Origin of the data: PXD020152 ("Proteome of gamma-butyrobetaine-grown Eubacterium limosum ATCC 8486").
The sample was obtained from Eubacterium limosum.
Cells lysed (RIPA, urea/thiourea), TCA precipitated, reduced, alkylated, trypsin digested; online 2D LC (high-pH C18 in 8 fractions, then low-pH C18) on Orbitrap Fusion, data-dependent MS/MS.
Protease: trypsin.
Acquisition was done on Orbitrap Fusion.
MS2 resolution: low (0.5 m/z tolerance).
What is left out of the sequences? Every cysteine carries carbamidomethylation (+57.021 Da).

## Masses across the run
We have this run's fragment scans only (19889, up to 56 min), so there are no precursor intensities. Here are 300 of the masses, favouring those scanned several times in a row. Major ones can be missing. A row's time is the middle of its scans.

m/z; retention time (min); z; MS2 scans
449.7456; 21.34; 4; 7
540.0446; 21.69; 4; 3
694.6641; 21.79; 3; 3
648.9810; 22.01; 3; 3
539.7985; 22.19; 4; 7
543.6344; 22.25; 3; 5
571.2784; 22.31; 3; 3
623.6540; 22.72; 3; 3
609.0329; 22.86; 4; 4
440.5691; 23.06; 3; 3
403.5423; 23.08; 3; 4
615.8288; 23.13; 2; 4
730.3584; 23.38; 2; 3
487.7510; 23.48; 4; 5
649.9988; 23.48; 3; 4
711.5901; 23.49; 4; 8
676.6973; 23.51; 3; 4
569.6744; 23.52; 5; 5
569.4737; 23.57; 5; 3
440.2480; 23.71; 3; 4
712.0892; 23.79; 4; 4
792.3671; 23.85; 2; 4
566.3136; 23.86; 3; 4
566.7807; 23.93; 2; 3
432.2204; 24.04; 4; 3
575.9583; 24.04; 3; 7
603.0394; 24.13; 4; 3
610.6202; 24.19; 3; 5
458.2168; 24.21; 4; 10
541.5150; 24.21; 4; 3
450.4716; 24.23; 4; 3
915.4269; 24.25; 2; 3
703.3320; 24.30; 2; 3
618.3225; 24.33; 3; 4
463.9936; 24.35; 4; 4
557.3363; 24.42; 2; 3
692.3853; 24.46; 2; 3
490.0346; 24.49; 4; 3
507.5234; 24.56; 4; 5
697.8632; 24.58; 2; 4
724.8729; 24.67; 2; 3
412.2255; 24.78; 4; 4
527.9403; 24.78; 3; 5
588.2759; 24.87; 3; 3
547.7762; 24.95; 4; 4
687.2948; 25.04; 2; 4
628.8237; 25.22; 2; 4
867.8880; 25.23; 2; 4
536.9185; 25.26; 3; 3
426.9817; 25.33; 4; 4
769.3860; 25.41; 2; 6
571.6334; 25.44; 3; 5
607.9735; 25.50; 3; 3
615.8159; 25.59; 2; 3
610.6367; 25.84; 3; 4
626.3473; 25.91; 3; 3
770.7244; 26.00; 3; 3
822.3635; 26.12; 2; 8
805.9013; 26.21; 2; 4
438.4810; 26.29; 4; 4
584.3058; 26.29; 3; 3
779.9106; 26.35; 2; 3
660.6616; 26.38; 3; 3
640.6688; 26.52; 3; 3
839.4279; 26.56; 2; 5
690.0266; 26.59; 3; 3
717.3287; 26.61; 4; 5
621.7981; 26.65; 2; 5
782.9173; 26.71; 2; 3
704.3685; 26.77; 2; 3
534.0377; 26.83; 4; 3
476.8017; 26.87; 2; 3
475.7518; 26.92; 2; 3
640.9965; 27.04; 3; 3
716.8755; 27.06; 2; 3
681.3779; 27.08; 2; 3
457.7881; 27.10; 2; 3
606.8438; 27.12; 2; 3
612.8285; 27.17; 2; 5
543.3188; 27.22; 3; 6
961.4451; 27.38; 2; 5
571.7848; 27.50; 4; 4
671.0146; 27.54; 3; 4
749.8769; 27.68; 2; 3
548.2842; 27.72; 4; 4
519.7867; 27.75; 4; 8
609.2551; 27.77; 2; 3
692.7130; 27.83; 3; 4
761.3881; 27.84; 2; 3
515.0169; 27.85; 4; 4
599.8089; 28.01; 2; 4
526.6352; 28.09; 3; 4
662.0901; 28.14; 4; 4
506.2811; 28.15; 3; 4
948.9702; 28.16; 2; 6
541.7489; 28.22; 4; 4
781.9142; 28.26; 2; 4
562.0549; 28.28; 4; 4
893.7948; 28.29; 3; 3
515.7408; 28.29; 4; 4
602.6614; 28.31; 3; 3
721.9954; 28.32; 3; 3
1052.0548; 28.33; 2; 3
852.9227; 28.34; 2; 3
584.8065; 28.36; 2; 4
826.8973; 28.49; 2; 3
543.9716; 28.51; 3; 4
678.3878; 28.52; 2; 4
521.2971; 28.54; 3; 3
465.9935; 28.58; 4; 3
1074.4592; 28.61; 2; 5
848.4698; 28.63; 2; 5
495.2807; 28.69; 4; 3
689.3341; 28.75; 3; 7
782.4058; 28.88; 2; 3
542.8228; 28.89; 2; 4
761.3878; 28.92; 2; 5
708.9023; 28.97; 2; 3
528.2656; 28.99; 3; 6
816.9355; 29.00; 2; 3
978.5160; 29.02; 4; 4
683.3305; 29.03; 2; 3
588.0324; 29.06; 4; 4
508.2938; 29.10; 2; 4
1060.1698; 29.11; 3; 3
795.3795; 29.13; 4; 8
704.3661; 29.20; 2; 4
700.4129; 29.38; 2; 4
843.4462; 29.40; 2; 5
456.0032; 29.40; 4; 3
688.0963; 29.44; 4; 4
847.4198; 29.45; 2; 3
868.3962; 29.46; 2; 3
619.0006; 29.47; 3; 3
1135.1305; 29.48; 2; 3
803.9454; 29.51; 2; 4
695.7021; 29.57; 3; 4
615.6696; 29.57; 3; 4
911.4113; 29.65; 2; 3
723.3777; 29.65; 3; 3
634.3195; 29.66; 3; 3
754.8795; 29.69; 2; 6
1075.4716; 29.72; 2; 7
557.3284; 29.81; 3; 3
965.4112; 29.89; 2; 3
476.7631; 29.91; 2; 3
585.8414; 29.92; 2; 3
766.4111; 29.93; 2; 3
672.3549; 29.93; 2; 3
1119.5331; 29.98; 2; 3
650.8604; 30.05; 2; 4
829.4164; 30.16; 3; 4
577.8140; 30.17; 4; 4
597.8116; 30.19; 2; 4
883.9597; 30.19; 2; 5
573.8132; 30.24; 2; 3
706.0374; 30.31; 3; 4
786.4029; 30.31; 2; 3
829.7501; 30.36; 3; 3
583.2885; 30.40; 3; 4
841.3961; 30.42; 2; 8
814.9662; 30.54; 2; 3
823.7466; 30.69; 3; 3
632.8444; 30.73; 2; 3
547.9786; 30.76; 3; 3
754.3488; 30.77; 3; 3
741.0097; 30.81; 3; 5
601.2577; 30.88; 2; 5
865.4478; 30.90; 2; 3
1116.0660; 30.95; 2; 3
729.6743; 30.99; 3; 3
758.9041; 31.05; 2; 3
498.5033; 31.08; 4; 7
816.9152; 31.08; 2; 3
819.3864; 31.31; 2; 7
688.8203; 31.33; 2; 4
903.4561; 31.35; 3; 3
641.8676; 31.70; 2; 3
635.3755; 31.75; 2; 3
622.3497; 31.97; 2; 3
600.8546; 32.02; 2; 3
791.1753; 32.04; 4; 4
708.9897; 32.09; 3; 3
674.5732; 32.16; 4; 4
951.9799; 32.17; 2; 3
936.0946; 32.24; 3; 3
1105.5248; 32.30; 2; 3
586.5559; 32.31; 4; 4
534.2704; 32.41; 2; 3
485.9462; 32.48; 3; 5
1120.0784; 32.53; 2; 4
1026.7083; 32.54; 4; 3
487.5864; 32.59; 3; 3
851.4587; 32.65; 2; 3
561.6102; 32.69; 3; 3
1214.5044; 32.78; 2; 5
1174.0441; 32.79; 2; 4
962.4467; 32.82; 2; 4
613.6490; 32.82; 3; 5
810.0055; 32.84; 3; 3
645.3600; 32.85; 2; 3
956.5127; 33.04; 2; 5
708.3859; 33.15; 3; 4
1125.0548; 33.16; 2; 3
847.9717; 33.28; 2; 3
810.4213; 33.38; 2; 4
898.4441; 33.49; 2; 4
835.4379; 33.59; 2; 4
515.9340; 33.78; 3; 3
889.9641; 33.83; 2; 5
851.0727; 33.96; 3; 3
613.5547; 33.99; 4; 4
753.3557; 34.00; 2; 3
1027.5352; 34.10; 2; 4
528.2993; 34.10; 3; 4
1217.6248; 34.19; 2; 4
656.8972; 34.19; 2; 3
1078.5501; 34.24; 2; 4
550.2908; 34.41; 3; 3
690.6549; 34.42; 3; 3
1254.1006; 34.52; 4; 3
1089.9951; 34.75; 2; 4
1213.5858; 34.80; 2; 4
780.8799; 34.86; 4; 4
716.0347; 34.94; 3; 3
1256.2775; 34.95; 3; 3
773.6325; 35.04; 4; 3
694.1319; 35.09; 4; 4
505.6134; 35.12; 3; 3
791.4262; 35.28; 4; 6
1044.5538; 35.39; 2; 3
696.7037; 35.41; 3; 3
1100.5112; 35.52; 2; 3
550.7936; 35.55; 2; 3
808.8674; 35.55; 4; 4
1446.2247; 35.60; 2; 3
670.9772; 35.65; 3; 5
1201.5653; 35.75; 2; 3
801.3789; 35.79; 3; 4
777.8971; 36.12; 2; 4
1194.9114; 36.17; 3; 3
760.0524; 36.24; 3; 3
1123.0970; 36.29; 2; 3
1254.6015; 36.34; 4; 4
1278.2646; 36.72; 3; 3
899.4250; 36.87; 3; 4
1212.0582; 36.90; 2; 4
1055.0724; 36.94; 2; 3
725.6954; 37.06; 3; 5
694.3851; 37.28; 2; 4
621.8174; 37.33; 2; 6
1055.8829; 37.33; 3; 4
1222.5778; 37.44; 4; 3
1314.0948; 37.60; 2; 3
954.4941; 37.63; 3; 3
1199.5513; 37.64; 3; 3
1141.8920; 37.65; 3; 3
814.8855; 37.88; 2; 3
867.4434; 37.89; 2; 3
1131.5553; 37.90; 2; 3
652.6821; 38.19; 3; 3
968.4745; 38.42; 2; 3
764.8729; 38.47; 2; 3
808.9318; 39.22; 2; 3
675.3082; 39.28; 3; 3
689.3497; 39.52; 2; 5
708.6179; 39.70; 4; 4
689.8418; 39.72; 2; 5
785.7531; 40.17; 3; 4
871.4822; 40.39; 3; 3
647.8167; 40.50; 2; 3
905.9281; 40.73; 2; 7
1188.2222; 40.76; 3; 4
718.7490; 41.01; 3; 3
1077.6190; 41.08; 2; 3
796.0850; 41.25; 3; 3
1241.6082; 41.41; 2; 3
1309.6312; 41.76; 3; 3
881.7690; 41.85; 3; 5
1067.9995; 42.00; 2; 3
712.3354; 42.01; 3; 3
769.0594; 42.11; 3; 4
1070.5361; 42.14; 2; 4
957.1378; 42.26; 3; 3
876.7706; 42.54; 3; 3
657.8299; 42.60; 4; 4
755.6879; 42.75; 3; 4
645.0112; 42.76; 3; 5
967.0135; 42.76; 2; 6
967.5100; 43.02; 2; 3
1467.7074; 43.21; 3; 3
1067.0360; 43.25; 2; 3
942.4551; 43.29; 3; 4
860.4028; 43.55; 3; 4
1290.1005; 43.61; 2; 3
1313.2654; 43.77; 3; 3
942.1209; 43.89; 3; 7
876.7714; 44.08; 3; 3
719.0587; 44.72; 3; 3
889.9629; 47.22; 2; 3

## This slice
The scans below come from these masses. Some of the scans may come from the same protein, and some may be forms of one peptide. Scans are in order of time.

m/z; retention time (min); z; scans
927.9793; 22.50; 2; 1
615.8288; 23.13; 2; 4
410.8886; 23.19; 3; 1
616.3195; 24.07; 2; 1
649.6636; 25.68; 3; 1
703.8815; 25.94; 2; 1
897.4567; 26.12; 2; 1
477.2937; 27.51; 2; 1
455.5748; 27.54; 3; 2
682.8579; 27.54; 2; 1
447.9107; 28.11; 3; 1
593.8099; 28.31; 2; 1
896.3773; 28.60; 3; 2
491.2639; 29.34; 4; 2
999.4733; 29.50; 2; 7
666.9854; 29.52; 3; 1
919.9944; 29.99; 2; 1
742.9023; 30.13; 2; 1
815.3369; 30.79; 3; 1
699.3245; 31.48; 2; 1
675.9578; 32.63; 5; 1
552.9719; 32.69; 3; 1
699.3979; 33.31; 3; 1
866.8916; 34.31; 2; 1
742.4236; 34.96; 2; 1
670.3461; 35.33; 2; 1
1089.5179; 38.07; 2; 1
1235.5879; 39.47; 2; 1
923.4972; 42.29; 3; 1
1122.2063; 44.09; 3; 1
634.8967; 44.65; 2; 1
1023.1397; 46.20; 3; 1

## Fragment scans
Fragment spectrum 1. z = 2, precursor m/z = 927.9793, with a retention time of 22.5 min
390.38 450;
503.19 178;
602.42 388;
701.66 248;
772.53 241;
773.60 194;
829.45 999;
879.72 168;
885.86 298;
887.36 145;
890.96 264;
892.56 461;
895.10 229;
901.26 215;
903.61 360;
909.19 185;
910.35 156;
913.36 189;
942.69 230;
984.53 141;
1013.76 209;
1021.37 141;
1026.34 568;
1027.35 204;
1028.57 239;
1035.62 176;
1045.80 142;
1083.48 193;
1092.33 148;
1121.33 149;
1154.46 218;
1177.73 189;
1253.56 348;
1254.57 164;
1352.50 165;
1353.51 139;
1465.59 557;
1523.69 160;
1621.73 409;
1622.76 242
Ranking: {"DAYSEFEALGAVVIGVSK": "99%"}
Protein: thioredoxin-dependent peroxiredoxin (bcp, A0AAC9QU84)
Peaks accounted for:
ion	m/z
y9	829.45
b9	1026.34
b14	1465.59
y4	390.38
b16	1621.73
y6	602.42
b12	1253.56
y7	701.66
b16 isotope	1622.76
y8	772.53
y10	942.69
b11	1154.46
y11	1013.76
b9 isotope	1027.35
b10	1083.48
b8	913.36
y5	503.19
b13	1352.50
b12 isotope	1254.57
b13 isotope	1353.51

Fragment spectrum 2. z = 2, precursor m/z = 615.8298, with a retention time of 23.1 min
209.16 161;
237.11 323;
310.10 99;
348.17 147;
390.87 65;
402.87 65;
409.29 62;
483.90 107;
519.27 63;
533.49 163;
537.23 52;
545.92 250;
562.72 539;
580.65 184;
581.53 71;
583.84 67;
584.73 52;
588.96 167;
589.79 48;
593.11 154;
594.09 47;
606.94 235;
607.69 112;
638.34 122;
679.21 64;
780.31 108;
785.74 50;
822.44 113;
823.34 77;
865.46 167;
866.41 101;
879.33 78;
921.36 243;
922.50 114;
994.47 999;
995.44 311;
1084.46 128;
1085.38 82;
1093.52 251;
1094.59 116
Ranking: {"HVENITQVYK": "99%"}
Protein: Formate--tetrahydrofolate ligase (fhs, A0AAC9QSG9)
Peaks accounted for:
ion	m/z
y8	994.47
b2	237.11
y8 isotope	995.44
y9	1093.52
b8	921.36
prec-H2O(2+)	606.94
y7	865.46
a2	209.16
b5	593.11
b3-H2O	348.17
b9	1084.46
y5	638.34
y9 isotope	1094.59
b8 isotope	922.50
b7	822.44
y7 isotope	866.41
y2	310.10
b9 isotope	1085.38
b7 isotope	823.34
y4-H2O	519.27
y3	409.29
y4	537.23
b5 isotope	594.09

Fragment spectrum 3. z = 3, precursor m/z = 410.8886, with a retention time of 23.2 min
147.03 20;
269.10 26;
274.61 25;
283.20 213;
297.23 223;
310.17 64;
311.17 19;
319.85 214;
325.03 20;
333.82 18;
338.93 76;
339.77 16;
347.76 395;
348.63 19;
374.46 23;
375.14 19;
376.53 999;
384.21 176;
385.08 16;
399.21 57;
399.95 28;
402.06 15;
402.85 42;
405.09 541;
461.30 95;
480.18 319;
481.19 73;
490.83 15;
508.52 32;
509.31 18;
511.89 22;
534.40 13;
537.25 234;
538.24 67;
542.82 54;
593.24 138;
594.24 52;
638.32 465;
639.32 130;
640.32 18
Same neutral mass as scan 2, in a different charge state and at about the same time. Shared peaks include that scan's b5, y2, y4 and y5.
Ranking: {"HVENITQVYK": "99%"}
Protein: Formate--tetrahydrofolate ligase (fhs, A0AAC9QSG9)
Peaks accounted for:
ion	m/z
y6(2+)	376.53
prec-H2O(3+)	405.09
y5	638.32
b6(2+)	347.76
b4	480.18
y4	537.25
b5(2+)	297.23
y5(2+)	319.85
b5	593.24
y5 isotope	639.32
b8(2+)	461.30
b4 isotope	481.19
y2	310.17
b9(2+)	542.82
b5 isotope	594.24
b7-H2O(2+)	402.85
y4(2+)	269.10
y1	147.03

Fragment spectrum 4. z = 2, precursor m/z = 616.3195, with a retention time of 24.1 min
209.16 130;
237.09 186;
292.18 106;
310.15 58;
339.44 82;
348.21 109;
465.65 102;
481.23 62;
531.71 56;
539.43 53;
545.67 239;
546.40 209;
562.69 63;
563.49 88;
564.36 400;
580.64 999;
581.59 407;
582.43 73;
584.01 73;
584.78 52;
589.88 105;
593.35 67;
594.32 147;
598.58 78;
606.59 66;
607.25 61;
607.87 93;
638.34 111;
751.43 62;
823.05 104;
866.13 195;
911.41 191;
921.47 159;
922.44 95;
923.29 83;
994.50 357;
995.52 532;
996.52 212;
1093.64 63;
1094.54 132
Relative to scan 2, this peptide measures about 0.98 Da heavier. Recurring here: that scan's b2, y2 and y5.
Ranking: {"HVEN(deam)ITQVYK": "98%"}
Protein: Formate--tetrahydrofolate ligase (fhs, A0AAC9QSG9)
Peaks accounted for:
ion	m/z
y8	995.52
y8 isotope	996.52
b2	237.09
b5	594.32
y9	1094.54
a2	209.16
y5	638.34
b3-H2O or b6(2+)	348.21
y2-H2O	292.18
b4	481.23
y6	751.43
prec-H2O(2+)	607.25
y2	310.15

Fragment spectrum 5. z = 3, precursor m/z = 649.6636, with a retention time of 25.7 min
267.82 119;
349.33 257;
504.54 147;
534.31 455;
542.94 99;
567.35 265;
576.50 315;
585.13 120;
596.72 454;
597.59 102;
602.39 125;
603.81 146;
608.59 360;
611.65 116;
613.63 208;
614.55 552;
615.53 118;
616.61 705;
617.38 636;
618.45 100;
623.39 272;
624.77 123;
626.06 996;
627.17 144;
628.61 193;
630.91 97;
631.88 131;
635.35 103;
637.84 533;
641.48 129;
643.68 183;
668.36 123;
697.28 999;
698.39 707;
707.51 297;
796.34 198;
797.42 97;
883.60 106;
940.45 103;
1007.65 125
Ranking: {"LVAHVNNDGSGSVYPVYR": "90%"}
Protein: Siphovirus-type tail component C-terminal domain-containing protein (B2M23_11385, A0AAC9QUV5)
Peaks accounted for:
ion	m/z
y5	697.28
b13(2+)	626.06
y4	534.31
b12(2+)	576.50
b14(2+)	707.51
b12-H2O(2+)	567.35
y5(2+)	349.33
y6	796.34
prec-H2O(3+)	643.68
b10(2+)	504.54
b10	1007.65
y4(2+)	267.82
y7	883.60
y8	940.45
y10(2+)	542.94
y6 isotope	797.42

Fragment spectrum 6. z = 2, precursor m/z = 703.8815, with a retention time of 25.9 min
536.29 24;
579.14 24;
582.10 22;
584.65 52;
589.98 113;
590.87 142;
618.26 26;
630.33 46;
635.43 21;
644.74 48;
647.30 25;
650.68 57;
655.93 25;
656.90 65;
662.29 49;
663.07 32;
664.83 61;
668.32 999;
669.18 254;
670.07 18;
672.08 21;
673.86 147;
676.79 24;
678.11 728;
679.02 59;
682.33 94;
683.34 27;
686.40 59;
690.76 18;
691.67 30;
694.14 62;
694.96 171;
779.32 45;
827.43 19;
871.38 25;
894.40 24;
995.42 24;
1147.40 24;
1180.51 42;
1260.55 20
Ranking: {"LINATDKDEFLK": "90%"}
Protein: Fructose-specific PTS transporter subunit EIIC (B2M23_13045, A0AAC9W3Z9)
Peaks accounted for:
ion	m/z
prec-H2O(2+)	694.96
y10(2+)	590.87
y6	779.32
y10	1180.51
b8	871.38
y11(2+)	647.30
y7	894.40
y8	995.42
b10	1147.40
y4	536.29
b11	1260.55

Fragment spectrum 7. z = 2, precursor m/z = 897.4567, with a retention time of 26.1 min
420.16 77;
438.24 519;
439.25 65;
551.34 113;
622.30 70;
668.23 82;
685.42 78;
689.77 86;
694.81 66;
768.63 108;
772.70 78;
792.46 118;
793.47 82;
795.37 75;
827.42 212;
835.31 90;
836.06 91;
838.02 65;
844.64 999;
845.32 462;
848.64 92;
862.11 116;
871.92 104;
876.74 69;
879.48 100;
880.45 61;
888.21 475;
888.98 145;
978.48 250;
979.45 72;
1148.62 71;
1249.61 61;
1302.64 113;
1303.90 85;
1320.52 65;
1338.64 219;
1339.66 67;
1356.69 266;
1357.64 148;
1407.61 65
Ranking: {"EEQGTTGIGEGIAIPHGK": "99%"}
Protein: Fructose-specific PTS transporter subunit EIIC (B2M23_13045, A0AAC9W3Z9)
Peaks accounted for:
ion	m/z
y4	438.24
prec-H2O(2+)	888.21
b14	1356.69
y10	978.48
b14-H2O	1338.64
b14 isotope	1357.64
y8	792.46
y5	551.34
y16(2+)	768.63
b7-H2O	685.42
y4-H2O	420.16
y10 isotope	979.45
y12	1148.62
y6	622.30
y15	1407.61
y4 isotope	439.25
y13	1249.61

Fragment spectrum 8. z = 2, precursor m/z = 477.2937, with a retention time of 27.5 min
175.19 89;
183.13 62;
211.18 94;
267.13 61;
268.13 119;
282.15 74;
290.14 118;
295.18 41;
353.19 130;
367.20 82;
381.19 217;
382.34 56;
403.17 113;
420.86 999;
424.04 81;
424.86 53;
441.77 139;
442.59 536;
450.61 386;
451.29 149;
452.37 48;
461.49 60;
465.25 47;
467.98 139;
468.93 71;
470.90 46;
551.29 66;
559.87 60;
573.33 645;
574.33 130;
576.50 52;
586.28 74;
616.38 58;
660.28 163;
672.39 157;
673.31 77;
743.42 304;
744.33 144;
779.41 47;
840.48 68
Ranking: {"LPAVVAIN(deam)R": "99%"}
Protein: Formate--tetrahydrofolate ligase (fhs, A0AAC9QSG9)
Peaks accounted for:
ion	m/z
y8(2+)	420.86
y5	573.33
y7	743.42
b4	381.19
y6	672.39
y7 isotope	744.33
y5 isotope	574.33
y2	290.14
y3	403.17
b2	211.18
y1	175.19
y6 isotope	673.31
b3	282.15
y8	840.48
b6	551.29
a2	183.13
b4 isotope	382.34
b8	779.41

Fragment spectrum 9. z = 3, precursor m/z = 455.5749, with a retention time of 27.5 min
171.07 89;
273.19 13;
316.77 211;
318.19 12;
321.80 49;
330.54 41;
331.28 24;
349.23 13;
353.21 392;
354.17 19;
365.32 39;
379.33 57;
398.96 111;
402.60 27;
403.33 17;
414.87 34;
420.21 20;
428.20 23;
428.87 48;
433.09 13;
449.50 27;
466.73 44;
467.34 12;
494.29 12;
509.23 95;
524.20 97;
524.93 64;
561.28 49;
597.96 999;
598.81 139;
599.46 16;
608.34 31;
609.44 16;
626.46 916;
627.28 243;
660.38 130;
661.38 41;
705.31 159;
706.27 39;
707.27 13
Ranking: {"LGFDKVPVCMAK": "99%"}
Protein: Formate--tetrahydrofolate ligase (fhs, A0AAC9QSG9)
Peaks accounted for:
ion	m/z
y10(2+)	597.96
y11(2+)	626.46
y6(2+)	353.21
y6	705.31
b6	660.38
y10(3+)	398.96
y9(2+)	524.20
y4	509.23
b2	171.07
b7(2+)	379.33
b5	561.28
b6-H2O(2+)	321.80
b8(2+)	428.87
y8(2+)	466.73
b6 isotope	661.38
y6 isotope	706.27
y5	608.34
y7(2+)	402.60
y5 isotope	609.44
y3	349.23
b3	318.19

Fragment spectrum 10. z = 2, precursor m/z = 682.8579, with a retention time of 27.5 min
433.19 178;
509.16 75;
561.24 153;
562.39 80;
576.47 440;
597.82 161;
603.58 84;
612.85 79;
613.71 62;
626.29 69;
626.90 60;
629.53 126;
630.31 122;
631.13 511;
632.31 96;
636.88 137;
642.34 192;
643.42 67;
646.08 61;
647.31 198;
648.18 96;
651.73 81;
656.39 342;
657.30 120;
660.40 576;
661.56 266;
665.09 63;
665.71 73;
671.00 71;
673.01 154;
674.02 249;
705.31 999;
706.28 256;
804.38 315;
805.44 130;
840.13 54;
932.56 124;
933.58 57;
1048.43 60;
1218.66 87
Same neutral mass as scan 9, at another charge and at about the same time. Shared peaks include scan 9's b5, b6, y4, y6, y10(2+) and y11(2+).
Ranking: {"LGFDKVPVCMAK": "99%"}
Protein: Formate--tetrahydrofolate ligase (fhs, A0AAC9QSG9)
Peaks accounted for:
ion	m/z
y6	705.31
b6	660.40
y7	804.38
b6 isotope	661.56
y6 isotope	706.28
prec-H2O(2+)	674.02
b6-H2O	642.34
b4	433.19
y10(2+)	597.82
b5	561.24
y7 isotope	805.44
y8	932.56
b11	1218.66
y4	509.16
y11(2+)	626.29
y8 isotope	933.58

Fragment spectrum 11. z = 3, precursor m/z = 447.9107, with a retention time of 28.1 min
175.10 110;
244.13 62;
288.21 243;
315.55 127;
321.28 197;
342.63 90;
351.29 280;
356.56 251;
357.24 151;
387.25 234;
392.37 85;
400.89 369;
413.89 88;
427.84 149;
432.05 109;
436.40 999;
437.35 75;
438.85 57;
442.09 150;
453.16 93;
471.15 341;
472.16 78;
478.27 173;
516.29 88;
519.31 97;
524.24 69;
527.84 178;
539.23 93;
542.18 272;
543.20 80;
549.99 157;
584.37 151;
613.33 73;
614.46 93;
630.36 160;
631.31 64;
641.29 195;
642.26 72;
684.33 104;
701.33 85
Ranking: {"GGEGGIAVANEVIR": "99%"}
Protein: Formate--tetrahydrofolate ligase (fhs, A0AAC9QSG9)
Peaks accounted for:
ion	m/z
y8(2+)	436.40
y7(2+)	400.89
b6	471.15
y6(2+)	351.29
b7	542.18
y2	288.21
y3	387.25
b8(2+)	321.28
b8	641.29
b12(2+)	527.84
b11(2+)	478.27
y5	630.36
y11(2+)	549.99
b13(2+)	584.37
prec-H2O(3+)	442.09
y1	175.10
y12(2+)	614.46
b6-H2O	453.16
y4	516.29
b10(2+)	413.89
y6	701.33
b7 isotope	543.20
b6 isotope	472.16
y5-NH3	613.33
b8 isotope	642.26
b7-H2O	524.24
y5 isotope	631.31
b3	244.13

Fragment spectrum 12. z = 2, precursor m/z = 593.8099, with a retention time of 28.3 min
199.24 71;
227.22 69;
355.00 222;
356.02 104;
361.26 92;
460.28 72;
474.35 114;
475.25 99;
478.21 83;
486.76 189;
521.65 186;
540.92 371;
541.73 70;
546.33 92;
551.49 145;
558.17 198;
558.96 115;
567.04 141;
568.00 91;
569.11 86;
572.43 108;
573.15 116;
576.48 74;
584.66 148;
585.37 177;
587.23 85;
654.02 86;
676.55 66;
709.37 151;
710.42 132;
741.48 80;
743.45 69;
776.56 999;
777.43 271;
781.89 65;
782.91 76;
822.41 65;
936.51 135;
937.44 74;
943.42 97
Ranking: {"SYNLYATLNK": "99%"}
Protein: HTH-type transcriptional regulatory protein TyrR (PTZ04_21940, A0ABT5UVC1)
Peaks accounted for:
ion	m/z
y6	709.37
prec-H2O(2+)	584.66
y8	936.51
y5	546.33
b4	478.21
y8 isotope	937.44
b4-H2O	460.28
y7	822.41

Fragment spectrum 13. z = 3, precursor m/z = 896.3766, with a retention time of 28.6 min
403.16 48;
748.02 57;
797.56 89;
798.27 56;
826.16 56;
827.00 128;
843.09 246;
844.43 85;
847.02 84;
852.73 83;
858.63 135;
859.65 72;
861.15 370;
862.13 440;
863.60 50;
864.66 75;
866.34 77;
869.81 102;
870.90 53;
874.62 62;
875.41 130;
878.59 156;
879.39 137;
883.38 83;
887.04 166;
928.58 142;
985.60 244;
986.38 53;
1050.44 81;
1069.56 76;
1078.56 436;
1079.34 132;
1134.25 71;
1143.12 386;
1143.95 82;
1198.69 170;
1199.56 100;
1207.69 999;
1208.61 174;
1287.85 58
Ranking: {"LCEEGENSFQFSYEDDM(ox)SIKDK": "90%"}
Protein: Formate--tetrahydrofolate ligase (fhs, A0AAC9QSG9)
Peaks accounted for:
ion	m/z
y20(2+)	1207.69
y18(2+)	1078.56
y19(2+)	1143.12
b14(2+)	861.15
y16(2+)	985.60
y20-H2O(2+)	1198.69
y15(2+)	928.58
y17(2+)	1050.44
y18-H2O(2+)	1069.56
y21(2+)	1287.85
b3	403.16

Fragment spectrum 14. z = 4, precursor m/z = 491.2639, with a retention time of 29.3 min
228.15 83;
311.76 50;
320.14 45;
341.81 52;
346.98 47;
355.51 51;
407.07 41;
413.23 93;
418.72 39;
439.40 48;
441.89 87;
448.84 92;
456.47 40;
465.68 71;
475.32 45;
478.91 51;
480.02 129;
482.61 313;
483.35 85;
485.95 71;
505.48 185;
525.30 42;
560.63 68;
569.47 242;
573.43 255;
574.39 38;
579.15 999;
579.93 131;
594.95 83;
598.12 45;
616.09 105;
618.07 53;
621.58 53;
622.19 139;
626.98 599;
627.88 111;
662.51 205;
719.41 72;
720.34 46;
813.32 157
Ranking: {"VKPAENADQILEHLKGEA": "99%"}
Protein: thioredoxin-dependent peroxiredoxin (bcp, A0AAC9QU84)
Peaks accounted for:
ion	m/z
y16(3+)	579.15
y11(2+)	626.98
b13(3+)	482.61
y10(2+)	569.47
y12(2+)	662.51
y9(2+)	505.48
y13(3+)	480.02
b8(2+)	413.23
y8(2+)	448.84
b2	228.15
y13(2+)	719.41
b6(2+)	320.14
b5	525.30

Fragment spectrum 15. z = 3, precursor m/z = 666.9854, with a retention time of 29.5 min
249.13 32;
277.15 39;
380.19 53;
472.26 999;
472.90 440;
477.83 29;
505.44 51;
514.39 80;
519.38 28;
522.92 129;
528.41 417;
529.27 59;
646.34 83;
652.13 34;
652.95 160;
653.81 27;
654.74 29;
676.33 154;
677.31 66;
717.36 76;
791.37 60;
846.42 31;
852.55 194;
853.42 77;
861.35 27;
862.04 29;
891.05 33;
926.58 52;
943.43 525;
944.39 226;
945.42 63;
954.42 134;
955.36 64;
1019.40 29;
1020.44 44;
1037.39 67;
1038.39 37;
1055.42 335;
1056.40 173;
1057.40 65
Ranking: {"IYGADGVDYTPEADAEIAK picked at isotope +1": "90%"}
Protein: Formate--tetrahydrofolate ligase (fhs, A0AAC9QSG9)
Peaks accounted for:
ion	m/z
y9(2+)	472.26
y9	943.43
b10(2+)	528.41
b10	1055.42
y9 isotope	944.39
y17-H2O(2+)	852.55
b10 isotope	1056.40
y12-H2O(2+)	652.95
b7	676.33
b9	954.42
y10(2+)	522.92
y6	646.34
y7	717.36
b7 isotope	677.31
b9 isotope	955.36
b8	791.37
b2	277.15
b17(2+)	891.05
a2	249.13
y8	846.42
b9(2+)	477.83
b10-H2O(2+)	519.38
y17(2+)	861.35

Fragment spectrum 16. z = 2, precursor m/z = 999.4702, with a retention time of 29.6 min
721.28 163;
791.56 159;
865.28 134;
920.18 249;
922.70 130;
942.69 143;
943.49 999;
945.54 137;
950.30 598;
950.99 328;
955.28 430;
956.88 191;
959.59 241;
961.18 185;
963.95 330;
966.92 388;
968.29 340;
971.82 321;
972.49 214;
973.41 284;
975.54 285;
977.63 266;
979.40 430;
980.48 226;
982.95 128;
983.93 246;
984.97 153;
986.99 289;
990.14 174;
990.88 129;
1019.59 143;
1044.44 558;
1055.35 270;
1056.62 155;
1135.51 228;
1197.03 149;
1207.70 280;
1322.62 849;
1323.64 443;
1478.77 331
Ranking: {"IYGADGVDYTPEADAEIAK": "90%"}
Protein: Formate--tetrahydrofolate ligase (fhs, A0AAC9QSG9)
Peaks accounted for:
ion	m/z
y9	943.49
y12	1322.62
y10	1044.44
y12 isotope	1323.64
y14	1478.77
y11	1207.70
b10	1055.35
b8	791.56

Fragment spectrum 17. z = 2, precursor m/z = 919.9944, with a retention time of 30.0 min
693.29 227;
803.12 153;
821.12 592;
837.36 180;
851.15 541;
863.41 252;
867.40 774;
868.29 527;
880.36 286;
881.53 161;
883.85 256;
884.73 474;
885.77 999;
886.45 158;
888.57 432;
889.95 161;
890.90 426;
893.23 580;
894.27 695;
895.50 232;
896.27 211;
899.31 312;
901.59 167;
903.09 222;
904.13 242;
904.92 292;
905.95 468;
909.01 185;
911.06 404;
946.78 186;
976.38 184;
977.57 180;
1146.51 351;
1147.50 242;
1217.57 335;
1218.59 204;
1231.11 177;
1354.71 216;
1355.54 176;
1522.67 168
Ranking: {"ATALQHAGLAESSVWGLK": "90%"}
Protein: PepSY domain-containing protein (B2M23_00430, A0AAC9W1I4)
Peaks accounted for:
ion	m/z
y17(2+)	884.73
prec-H2O(2+)	911.06
y11	1146.51
y12	1217.57
b9	863.41
y11 isotope	1147.50
b7	693.29
y13	1354.71
y12 isotope	1218.59
y9	976.38
y13 isotope	1355.54
b15	1522.67

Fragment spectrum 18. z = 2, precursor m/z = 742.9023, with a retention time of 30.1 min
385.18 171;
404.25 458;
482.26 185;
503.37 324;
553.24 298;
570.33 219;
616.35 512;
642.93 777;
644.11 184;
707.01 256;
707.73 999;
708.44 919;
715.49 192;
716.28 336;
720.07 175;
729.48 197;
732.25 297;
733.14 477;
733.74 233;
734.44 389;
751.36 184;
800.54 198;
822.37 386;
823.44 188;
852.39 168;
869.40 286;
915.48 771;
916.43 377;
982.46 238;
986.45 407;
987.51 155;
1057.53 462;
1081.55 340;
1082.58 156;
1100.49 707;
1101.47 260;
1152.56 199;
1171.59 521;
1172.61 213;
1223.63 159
Ranking: {"AEIANADAIIVAADK": "99%"}
Protein: Fructose-specific PTS transporter subunit EIIC (B2M23_13045, A0AAC9W3Z9)
Peaks accounted for:
ion	m/z
y13(2+)	642.93
y9	915.48
y11	1100.49
y12	1171.59
y6	616.35
y4	404.25
y10	986.45
y9 isotope	916.43
b11	1081.55
y5	503.37
b6-NH3	553.24
b9	869.40
y11 isotope	1101.47
b10	982.46
prec-H2O(2+)	733.74
b6	570.33
y12 isotope	1172.61
b12	1152.56
y8	800.54
y7	729.48
b5-NH3	482.26
b4	385.18
b9-NH3	852.39
b13	1223.63
y10 isotope	987.51

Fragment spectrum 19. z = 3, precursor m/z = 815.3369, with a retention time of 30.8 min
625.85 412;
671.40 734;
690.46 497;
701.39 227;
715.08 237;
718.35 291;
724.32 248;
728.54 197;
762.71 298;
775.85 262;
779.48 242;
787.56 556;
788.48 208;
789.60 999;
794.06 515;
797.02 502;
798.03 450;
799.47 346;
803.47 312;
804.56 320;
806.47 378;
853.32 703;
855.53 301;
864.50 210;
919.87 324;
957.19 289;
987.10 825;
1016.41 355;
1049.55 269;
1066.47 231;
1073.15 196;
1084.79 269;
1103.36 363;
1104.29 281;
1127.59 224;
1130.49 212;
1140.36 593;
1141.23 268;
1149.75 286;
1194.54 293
Ranking: {"LCEEGENSFQFSYEDDM(ox)SIK": "90%"}
Protein: Formate--tetrahydrofolate ligase (fhs, A0AAC9QSG9)
Peaks accounted for:
ion	m/z
b11(2+)	671.40
y7	853.32
y10(2+)	625.85
y9	1103.36
y8	1016.41
b10	1194.54
b6	718.35
y16(2+)	957.19
b19(2+)	1149.75
y9 isotope	1104.29
b17(2+)	1049.55
y6	724.32
b12(2+)	715.08
b9	1066.47

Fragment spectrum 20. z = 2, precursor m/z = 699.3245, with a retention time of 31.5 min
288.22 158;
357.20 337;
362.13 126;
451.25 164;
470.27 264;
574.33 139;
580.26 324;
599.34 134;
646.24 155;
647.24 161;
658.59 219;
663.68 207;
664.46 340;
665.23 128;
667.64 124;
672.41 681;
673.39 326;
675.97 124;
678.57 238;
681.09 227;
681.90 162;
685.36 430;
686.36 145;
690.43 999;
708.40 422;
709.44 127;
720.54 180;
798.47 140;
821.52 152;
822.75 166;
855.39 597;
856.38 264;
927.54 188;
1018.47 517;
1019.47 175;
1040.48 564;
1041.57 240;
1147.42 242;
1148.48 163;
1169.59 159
Ranking: {"YSEYFQEYLR": "99%"}
Protein: HTH-type transcriptional regulatory protein TyrR (PTZ04_21940, A0ABT5UVC1)
Peaks accounted for:
ion	m/z
prec-H2O(2+)	690.43
y6	855.39
y7	1018.47
y5	708.40
y4	580.26
y6 isotope	856.38
y8	1147.42
y7 isotope	1019.47
y3	451.25
y8 isotope	1148.48
y2	288.22
y8(2+)	574.33
y5 isotope	709.44
b3-H2O	362.13

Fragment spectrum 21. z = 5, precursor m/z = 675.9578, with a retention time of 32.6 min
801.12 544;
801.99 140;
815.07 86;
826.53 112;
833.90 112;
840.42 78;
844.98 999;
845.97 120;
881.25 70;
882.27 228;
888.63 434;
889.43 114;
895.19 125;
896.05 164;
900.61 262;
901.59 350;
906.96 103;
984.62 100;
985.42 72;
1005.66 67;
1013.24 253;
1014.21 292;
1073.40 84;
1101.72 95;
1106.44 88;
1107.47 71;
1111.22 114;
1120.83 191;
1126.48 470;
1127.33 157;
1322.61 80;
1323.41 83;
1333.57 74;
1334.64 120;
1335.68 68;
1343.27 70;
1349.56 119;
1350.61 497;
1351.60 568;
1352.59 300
Ranking: unidentified

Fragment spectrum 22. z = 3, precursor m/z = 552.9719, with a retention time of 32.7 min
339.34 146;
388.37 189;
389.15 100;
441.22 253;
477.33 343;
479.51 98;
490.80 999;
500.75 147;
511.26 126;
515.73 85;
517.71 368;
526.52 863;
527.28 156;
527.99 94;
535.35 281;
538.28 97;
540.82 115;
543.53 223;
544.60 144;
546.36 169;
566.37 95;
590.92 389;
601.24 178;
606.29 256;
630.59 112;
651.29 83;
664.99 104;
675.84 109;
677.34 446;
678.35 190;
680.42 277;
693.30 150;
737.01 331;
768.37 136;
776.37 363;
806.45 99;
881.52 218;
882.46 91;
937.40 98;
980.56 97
Ranking: {"ALILDNQLVAEGICK": "99%"}
Protein: Dihydroorotate dehydrogenase electron transfer subunit (B2M23_05805, A0AAC9QT17)
Peaks accounted for:
ion	m/z
b9(2+)	490.80
b10(2+)	526.52
y6	677.34
b11(2+)	590.92
y7	776.37
y4	477.33
y13(2+)	737.01
y12(2+)	680.42
y5	606.29
b8(2+)	441.22
b8	881.52
y6 isotope	678.35
y6(2+)	339.34
b7	768.37
b13(2+)	675.84
b9	980.56
y10(2+)	566.37
b8 isotope	882.46

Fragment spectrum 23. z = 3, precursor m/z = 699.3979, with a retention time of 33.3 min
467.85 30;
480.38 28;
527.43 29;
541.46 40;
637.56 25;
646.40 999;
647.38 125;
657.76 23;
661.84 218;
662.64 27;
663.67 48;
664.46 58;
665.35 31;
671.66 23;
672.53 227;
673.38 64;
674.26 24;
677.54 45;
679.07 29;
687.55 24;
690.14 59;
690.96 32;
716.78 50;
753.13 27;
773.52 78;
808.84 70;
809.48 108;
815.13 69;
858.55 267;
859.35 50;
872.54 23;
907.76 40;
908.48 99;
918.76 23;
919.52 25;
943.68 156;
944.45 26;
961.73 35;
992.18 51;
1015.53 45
Ranking: {"LPAVVAINRFPLDTEAELK": "99%"}
Protein: Formate--tetrahydrofolate ligase (fhs, A0AAC9QSG9)
Peaks accounted for:
ion	m/z
b12(2+)	646.40
y15(2+)	858.55
y6-H2O	672.53
y18(3+)	661.84
y17(2+)	943.68
y16(2+)	908.48
y13(2+)	773.52
b7	664.46
y18(2+)	992.18
y9	1015.53
b10(2+)	541.46
b7 isotope	665.35
b9(2+)	467.85
b5	480.38

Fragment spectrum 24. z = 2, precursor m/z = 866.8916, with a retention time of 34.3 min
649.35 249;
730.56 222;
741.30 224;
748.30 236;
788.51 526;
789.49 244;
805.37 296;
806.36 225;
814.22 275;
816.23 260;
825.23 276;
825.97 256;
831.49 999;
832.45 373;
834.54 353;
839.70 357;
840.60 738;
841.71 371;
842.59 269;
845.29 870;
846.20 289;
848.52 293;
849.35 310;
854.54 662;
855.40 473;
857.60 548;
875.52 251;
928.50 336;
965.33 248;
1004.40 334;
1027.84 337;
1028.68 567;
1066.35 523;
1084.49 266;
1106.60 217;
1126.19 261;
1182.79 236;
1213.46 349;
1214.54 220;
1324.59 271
Ranking: {"SGEVFFTCGPEIMMK": "99%"}
Protein: Dihydroorotate dehydrogenase electron transfer subunit (B2M23_05805, A0AAC9QT17)
Peaks accounted for:
ion	m/z
prec-H2O(2+)	857.60
y9	1066.35
y10	1213.46
b8	928.50
y7	805.37
b12	1324.59
b6-H2O	649.35
y8	965.33
y6	748.30
y12(2+)	730.56
y10 isotope	1214.54

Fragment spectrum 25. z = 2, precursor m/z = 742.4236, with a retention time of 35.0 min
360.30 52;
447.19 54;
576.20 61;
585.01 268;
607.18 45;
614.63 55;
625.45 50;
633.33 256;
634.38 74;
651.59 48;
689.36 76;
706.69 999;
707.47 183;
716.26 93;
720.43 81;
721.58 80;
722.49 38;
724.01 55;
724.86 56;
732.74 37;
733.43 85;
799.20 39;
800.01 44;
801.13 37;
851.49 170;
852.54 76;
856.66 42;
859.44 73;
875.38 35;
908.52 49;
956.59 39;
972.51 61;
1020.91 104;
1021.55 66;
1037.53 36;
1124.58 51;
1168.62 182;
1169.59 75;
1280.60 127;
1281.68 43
Ranking: {"SDIPVLLLGESGVGK": "99%"}
Protein: HTH-type transcriptional regulatory protein TyrR (PTZ04_21940, A0ABT5UVC1)
Peaks accounted for:
ion	m/z
y12(2+)	585.01
y7	633.33
y12	1168.62
b8	851.49
b13	1280.60
prec-H2O(2+)	733.43
b7-H2O	720.43
b8 isotope	852.54
y12 isotope	1169.59
y7 isotope	634.38
y9	859.44
y6	576.20
y10	972.51
y5	447.19
y4	360.30
b11	1124.58
b6	625.45
b9	908.52
b6-H2O	607.18
b10	1037.53

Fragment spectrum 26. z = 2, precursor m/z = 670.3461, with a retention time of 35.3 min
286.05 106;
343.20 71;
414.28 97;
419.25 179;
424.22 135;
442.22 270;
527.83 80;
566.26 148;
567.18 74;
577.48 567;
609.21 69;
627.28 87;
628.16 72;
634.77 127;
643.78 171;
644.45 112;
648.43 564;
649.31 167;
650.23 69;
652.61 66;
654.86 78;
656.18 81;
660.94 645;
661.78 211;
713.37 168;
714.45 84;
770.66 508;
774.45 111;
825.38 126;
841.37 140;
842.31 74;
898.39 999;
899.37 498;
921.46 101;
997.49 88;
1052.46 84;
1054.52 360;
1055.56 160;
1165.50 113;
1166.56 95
Ranking: {"GEVGVGQFFMLR": "99%"}
Protein: Dihydroorotate dehydrogenase electron transfer subunit (B2M23_05805, A0AAC9QT17)
Peaks accounted for:
ion	m/z
y7	898.39
prec-H2O(2+)	660.94
y10(2+)	577.48
y7 isotope	899.37
y9	1054.52
b5	442.22
y3	419.25
y5	713.37
y9 isotope	1055.56
y4	566.26
y6	841.37
b5-H2O	424.22
b11	1165.50
b8	774.45
b3	286.05
b9	921.46
a5	414.28
b11 isotope	1166.56
y8	997.49
b7	627.28
b10	1052.46
y5 isotope	714.45
y9(2+)	527.83
y4 isotope	567.18
y6 isotope	842.31
b4	343.20
b7-H2O	609.21

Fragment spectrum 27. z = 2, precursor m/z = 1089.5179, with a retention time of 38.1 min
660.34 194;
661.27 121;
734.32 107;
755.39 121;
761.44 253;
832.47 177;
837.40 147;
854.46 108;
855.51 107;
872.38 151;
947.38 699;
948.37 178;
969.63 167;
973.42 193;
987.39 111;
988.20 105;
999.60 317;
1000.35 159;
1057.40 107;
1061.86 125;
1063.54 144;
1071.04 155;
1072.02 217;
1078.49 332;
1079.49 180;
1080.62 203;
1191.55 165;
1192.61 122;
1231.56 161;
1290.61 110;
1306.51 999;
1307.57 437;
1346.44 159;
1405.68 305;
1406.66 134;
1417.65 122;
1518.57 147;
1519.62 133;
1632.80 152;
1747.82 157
Ranking: {"SETIDNLVDLMDATGNLNDK": "99%"}
Protein: Fructose-specific PTS transporter subunit EIIC (B2M23_13045, A0AAC9W3Z9)
Peaks accounted for:
ion	m/z
y12	1306.51
y9	947.38
y12 isotope	1307.57
y10	1078.49
y13	1405.68
y7	761.44
prec-H2O(2+)	1080.62
y6 or b6	660.34
y10 isotope	1079.49
y9 isotope	948.37
y8	832.47
y11	1191.55
b11	1231.56
y16	1747.82
y15	1632.80
b8	872.38
b14 or y14	1518.57
y13 isotope	1406.66
y11 isotope	1192.61
b13	1417.65
b7-H2O	755.39
b9	987.39
b8-H2O	854.46

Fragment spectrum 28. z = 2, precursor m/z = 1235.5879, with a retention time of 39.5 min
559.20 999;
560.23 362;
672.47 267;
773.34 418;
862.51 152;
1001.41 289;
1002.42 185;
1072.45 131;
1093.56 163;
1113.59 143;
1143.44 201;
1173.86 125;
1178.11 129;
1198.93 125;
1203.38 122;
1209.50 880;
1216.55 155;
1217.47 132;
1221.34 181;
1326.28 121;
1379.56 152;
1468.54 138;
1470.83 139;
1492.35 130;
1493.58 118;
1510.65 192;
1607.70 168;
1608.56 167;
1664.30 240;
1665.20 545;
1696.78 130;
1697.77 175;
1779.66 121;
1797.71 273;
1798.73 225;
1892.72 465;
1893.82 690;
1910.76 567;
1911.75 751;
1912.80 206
Ranking: {"DIDYIELDDFSAADLTLPEGEK picked at isotope +1": "90%"}
Protein: Uncharacterized protein (B2M23_09950, A0AAC9QUK0)
Peaks accounted for:
ion	m/z
y5	559.20
b17 isotope	1911.75
b17	1910.76
b17-H2O	1892.72
y7	773.34
y5 isotope	560.23
y9	1001.41
b16	1797.71
y6	672.47
b16 isotope	1798.73
y11	1143.44
y9 isotope	1002.42
b10-H2O	1221.34
y15	1607.70
y15 isotope	1608.56
b7	862.51
b12-H2O	1379.56
b13	1468.54
y10	1072.45
b15	1696.78
b16-H2O	1779.66

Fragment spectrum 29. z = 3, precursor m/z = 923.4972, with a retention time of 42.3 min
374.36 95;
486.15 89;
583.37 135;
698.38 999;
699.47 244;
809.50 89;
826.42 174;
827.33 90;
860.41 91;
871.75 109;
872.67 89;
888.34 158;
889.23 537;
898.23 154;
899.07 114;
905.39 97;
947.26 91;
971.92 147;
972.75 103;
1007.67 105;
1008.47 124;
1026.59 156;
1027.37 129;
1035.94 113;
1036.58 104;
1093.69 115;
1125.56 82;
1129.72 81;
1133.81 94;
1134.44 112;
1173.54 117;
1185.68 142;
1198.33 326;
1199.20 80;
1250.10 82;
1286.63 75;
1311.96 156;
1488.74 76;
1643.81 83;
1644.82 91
Ranking: {"GLVELADGGTLFLDEIGELQPNIQVK": "90%"}
Protein: HTH-type transcriptional regulatory protein TyrR (PTZ04_21940, A0ABT5UVC1)
Peaks accounted for:
ion	m/z
y6 or b7	698.38
b23(2+)	1198.33
y7	826.42
b25(2+)	1311.96
b11	1026.59
b19(2+)	971.92
y22(2+)	1185.68
b6	583.37
b11-H2O	1008.47
b12	1173.54
y20(2+)	1093.69
b20(2+) or y19(2+)	1035.94
y18(2+)	1007.67
y3	374.36
b16 isotope	1644.82
y7 isotope	827.33
y7-NH3	809.50
b16	1643.81
y10	1125.56
y23(2+)	1250.10
b13	1286.63

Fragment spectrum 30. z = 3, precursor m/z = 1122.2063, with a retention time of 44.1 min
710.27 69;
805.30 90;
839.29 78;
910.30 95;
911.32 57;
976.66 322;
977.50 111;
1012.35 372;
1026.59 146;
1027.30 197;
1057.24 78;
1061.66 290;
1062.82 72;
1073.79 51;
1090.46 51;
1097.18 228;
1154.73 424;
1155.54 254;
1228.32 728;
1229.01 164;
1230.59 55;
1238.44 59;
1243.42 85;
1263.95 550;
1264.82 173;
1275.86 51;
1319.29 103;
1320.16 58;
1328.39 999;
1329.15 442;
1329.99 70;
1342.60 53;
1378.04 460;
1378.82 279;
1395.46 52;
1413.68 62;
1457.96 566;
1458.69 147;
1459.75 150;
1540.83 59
Ranking: {"DTAYCVEAFDAVADEVTVDIGGIITHQVEAR": "90%"}
Protein: Dihydroorotate dehydrogenase electron transfer subunit (B2M23_05805, A0AAC9QT17)
Peaks accounted for:
ion	m/z
y25(2+)	1328.39
y23(2+)	1228.32
y27(2+)	1457.96
y24(2+)	1263.95
y26(2+)	1378.04
y22(2+)	1154.73
y19(2+)	1012.35
y18(2+)	976.66
y20(2+)	1061.66
y21(2+)	1097.18
b19-H2O(2+)	1027.30
y28(3+)	1026.59
y25-H2O(2+)	1319.29
b8	910.30
y15(2+)	805.30
b11	1243.42
b7	839.29
b9	1057.24
b6	710.27
b13	1413.68
b8 isotope	911.32
b12	1342.60
b13-H2O	1395.46

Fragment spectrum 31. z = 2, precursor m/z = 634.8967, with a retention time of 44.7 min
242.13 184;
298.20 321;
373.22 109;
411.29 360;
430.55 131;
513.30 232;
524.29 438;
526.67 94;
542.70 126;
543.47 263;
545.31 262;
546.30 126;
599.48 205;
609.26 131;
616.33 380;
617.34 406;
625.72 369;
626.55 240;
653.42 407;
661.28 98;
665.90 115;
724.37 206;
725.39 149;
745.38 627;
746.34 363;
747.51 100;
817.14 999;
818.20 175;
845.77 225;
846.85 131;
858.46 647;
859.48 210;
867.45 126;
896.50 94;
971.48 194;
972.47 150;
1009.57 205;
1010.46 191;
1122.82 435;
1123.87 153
Ranking: no reliable match

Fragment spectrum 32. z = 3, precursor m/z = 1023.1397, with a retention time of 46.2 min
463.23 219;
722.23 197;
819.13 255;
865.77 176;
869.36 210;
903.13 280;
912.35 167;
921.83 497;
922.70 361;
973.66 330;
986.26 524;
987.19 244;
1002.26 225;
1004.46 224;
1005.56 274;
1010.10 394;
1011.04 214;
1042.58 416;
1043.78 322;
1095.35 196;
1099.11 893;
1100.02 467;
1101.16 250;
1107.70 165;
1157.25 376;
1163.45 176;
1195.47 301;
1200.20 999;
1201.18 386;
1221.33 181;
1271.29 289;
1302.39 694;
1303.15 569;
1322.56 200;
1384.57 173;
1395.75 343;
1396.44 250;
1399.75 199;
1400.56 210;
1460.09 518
Ranking: no peptide assigned

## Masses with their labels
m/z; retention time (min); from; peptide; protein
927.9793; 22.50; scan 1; DAYSEFEALGAVVIGVSK; bcp
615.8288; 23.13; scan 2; HVENITQVYK; fhs
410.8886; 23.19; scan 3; HVENITQVYK; fhs
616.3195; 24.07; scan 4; HVEN(deam)ITQVYK; fhs
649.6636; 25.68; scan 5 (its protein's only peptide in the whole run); LVAHVNNDGSGSVYPVYR; Siphovirus-type tail component C-terminal domain-containing protein (A0AAC9QUV5) (rests on one peptide)
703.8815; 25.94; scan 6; LINATDKDEFLK; Fructose-specific PTS transporter subunit EIIC (A0AAC9W3Z9)
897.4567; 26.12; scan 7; EEQGTTGIGEGIAIPHGK; Fructose-specific PTS transporter subunit EIIC (A0AAC9W3Z9)
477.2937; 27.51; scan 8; LPAVVAIN(deam)R; fhs
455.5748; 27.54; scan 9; LGFDKVPVCMAK; fhs
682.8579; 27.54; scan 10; LGFDKVPVCMAK; fhs
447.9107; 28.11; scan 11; GGEGGIAVANEVIR; fhs
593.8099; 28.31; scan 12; SYNLYATLNK; HTH-type transcriptional regulatory protein TyrR (A0ABT5UVC1)
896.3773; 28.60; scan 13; LCEEGENSFQFSYEDDM(ox)SIKDK; fhs
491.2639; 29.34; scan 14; VKPAENADQILEHLKGEA; bcp
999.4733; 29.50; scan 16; IYGADGVDYTPEADAEIAK; fhs
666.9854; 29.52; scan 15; IYGADGVDYTPEADAEIAK picked at isotope +1; fhs
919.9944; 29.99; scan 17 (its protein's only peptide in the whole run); ATALQHAGLAESSVWGLK; PepSY domain-containing protein (A0AAC9W1I4) (rests on one peptide)
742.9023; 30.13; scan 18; AEIANADAIIVAADK; Fructose-specific PTS transporter subunit EIIC (A0AAC9W3Z9)
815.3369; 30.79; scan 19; LCEEGENSFQFSYEDDM(ox)SIK; fhs
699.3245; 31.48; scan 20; YSEYFQEYLR; HTH-type transcriptional regulatory protein TyrR (A0ABT5UVC1)
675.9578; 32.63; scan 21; no label; -
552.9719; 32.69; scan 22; ALILDNQLVAEGICK; Dihydroorotate dehydrogenase electron transfer subunit (A0AAC9QT17)
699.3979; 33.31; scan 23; LPAVVAINRFPLDTEAELK; fhs
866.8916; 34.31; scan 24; SGEVFFTCGPEIMMK; Dihydroorotate dehydrogenase electron transfer subunit (A0AAC9QT17)
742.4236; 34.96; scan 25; SDIPVLLLGESGVGK; HTH-type transcriptional regulatory protein TyrR (A0ABT5UVC1)
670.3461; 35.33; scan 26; GEVGVGQFFMLR; Dihydroorotate dehydrogenase electron transfer subunit (A0AAC9QT17)
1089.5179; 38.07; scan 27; SETIDNLVDLMDATGNLNDK; Fructose-specific PTS transporter subunit EIIC (A0AAC9W3Z9)
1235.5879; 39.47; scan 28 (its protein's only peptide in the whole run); DIDYIELDDFSAADLTLPEGEK picked at isotope +1; Uncharacterized protein (A0AAC9QUK0) (rests on one peptide)
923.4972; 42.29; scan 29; GLVELADGGTLFLDEIGELQPNIQVK; HTH-type transcriptional regulatory protein TyrR (A0ABT5UVC1)
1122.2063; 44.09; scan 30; DTAYCVEAFDAVADEVTVDIGGIITHQVEAR; Dihydroorotate dehydrogenase electron transfer subunit (A0AAC9QT17)
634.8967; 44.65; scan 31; no label; -
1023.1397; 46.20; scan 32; no label; -

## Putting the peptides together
- Scans 1 and 14: 2 peptides of thioredoxin-dependent peroxiredoxin (bcp, A0AAC9QU84). These scans cover residues 53-70 and 137-154 of its 154 residues.
- Scans 2, 3, 4, 8, 9, 10, 11, 13, 15, 16, 19 and 23: 8 peptides of Formate--tetrahydrofolate ligase (fhs, A0AAC9QSG9). These scans cover residues 365-393, 415-450, 458-476 and 480-491 of its 559 residues.
- Scans 6, 7, 18 and 27: 4 peptides of Fructose-specific PTS transporter subunit EIIC (B2M23_13045, A0AAC9W3Z9). These scans cover residues 22-41, 52-69, 133-144 and 243-257 of its 670 residues.
- Scans 12, 20, 25 and 29: 4 peptides of HTH-type transcriptional regulatory protein TyrR (PTZ04_21940, A0ABT5UVC1). These scans cover residues 7-16, 163-172, 179-193 and 246-271 of its 478 residues.
- Scans 22, 24, 26 and 30: 4 peptides of Dihydroorotate dehydrogenase electron transfer subunit (B2M23_05805, A0AAC9QT17). These scans cover residues 2-16, 23-34 and 132-177 of its 232 residues.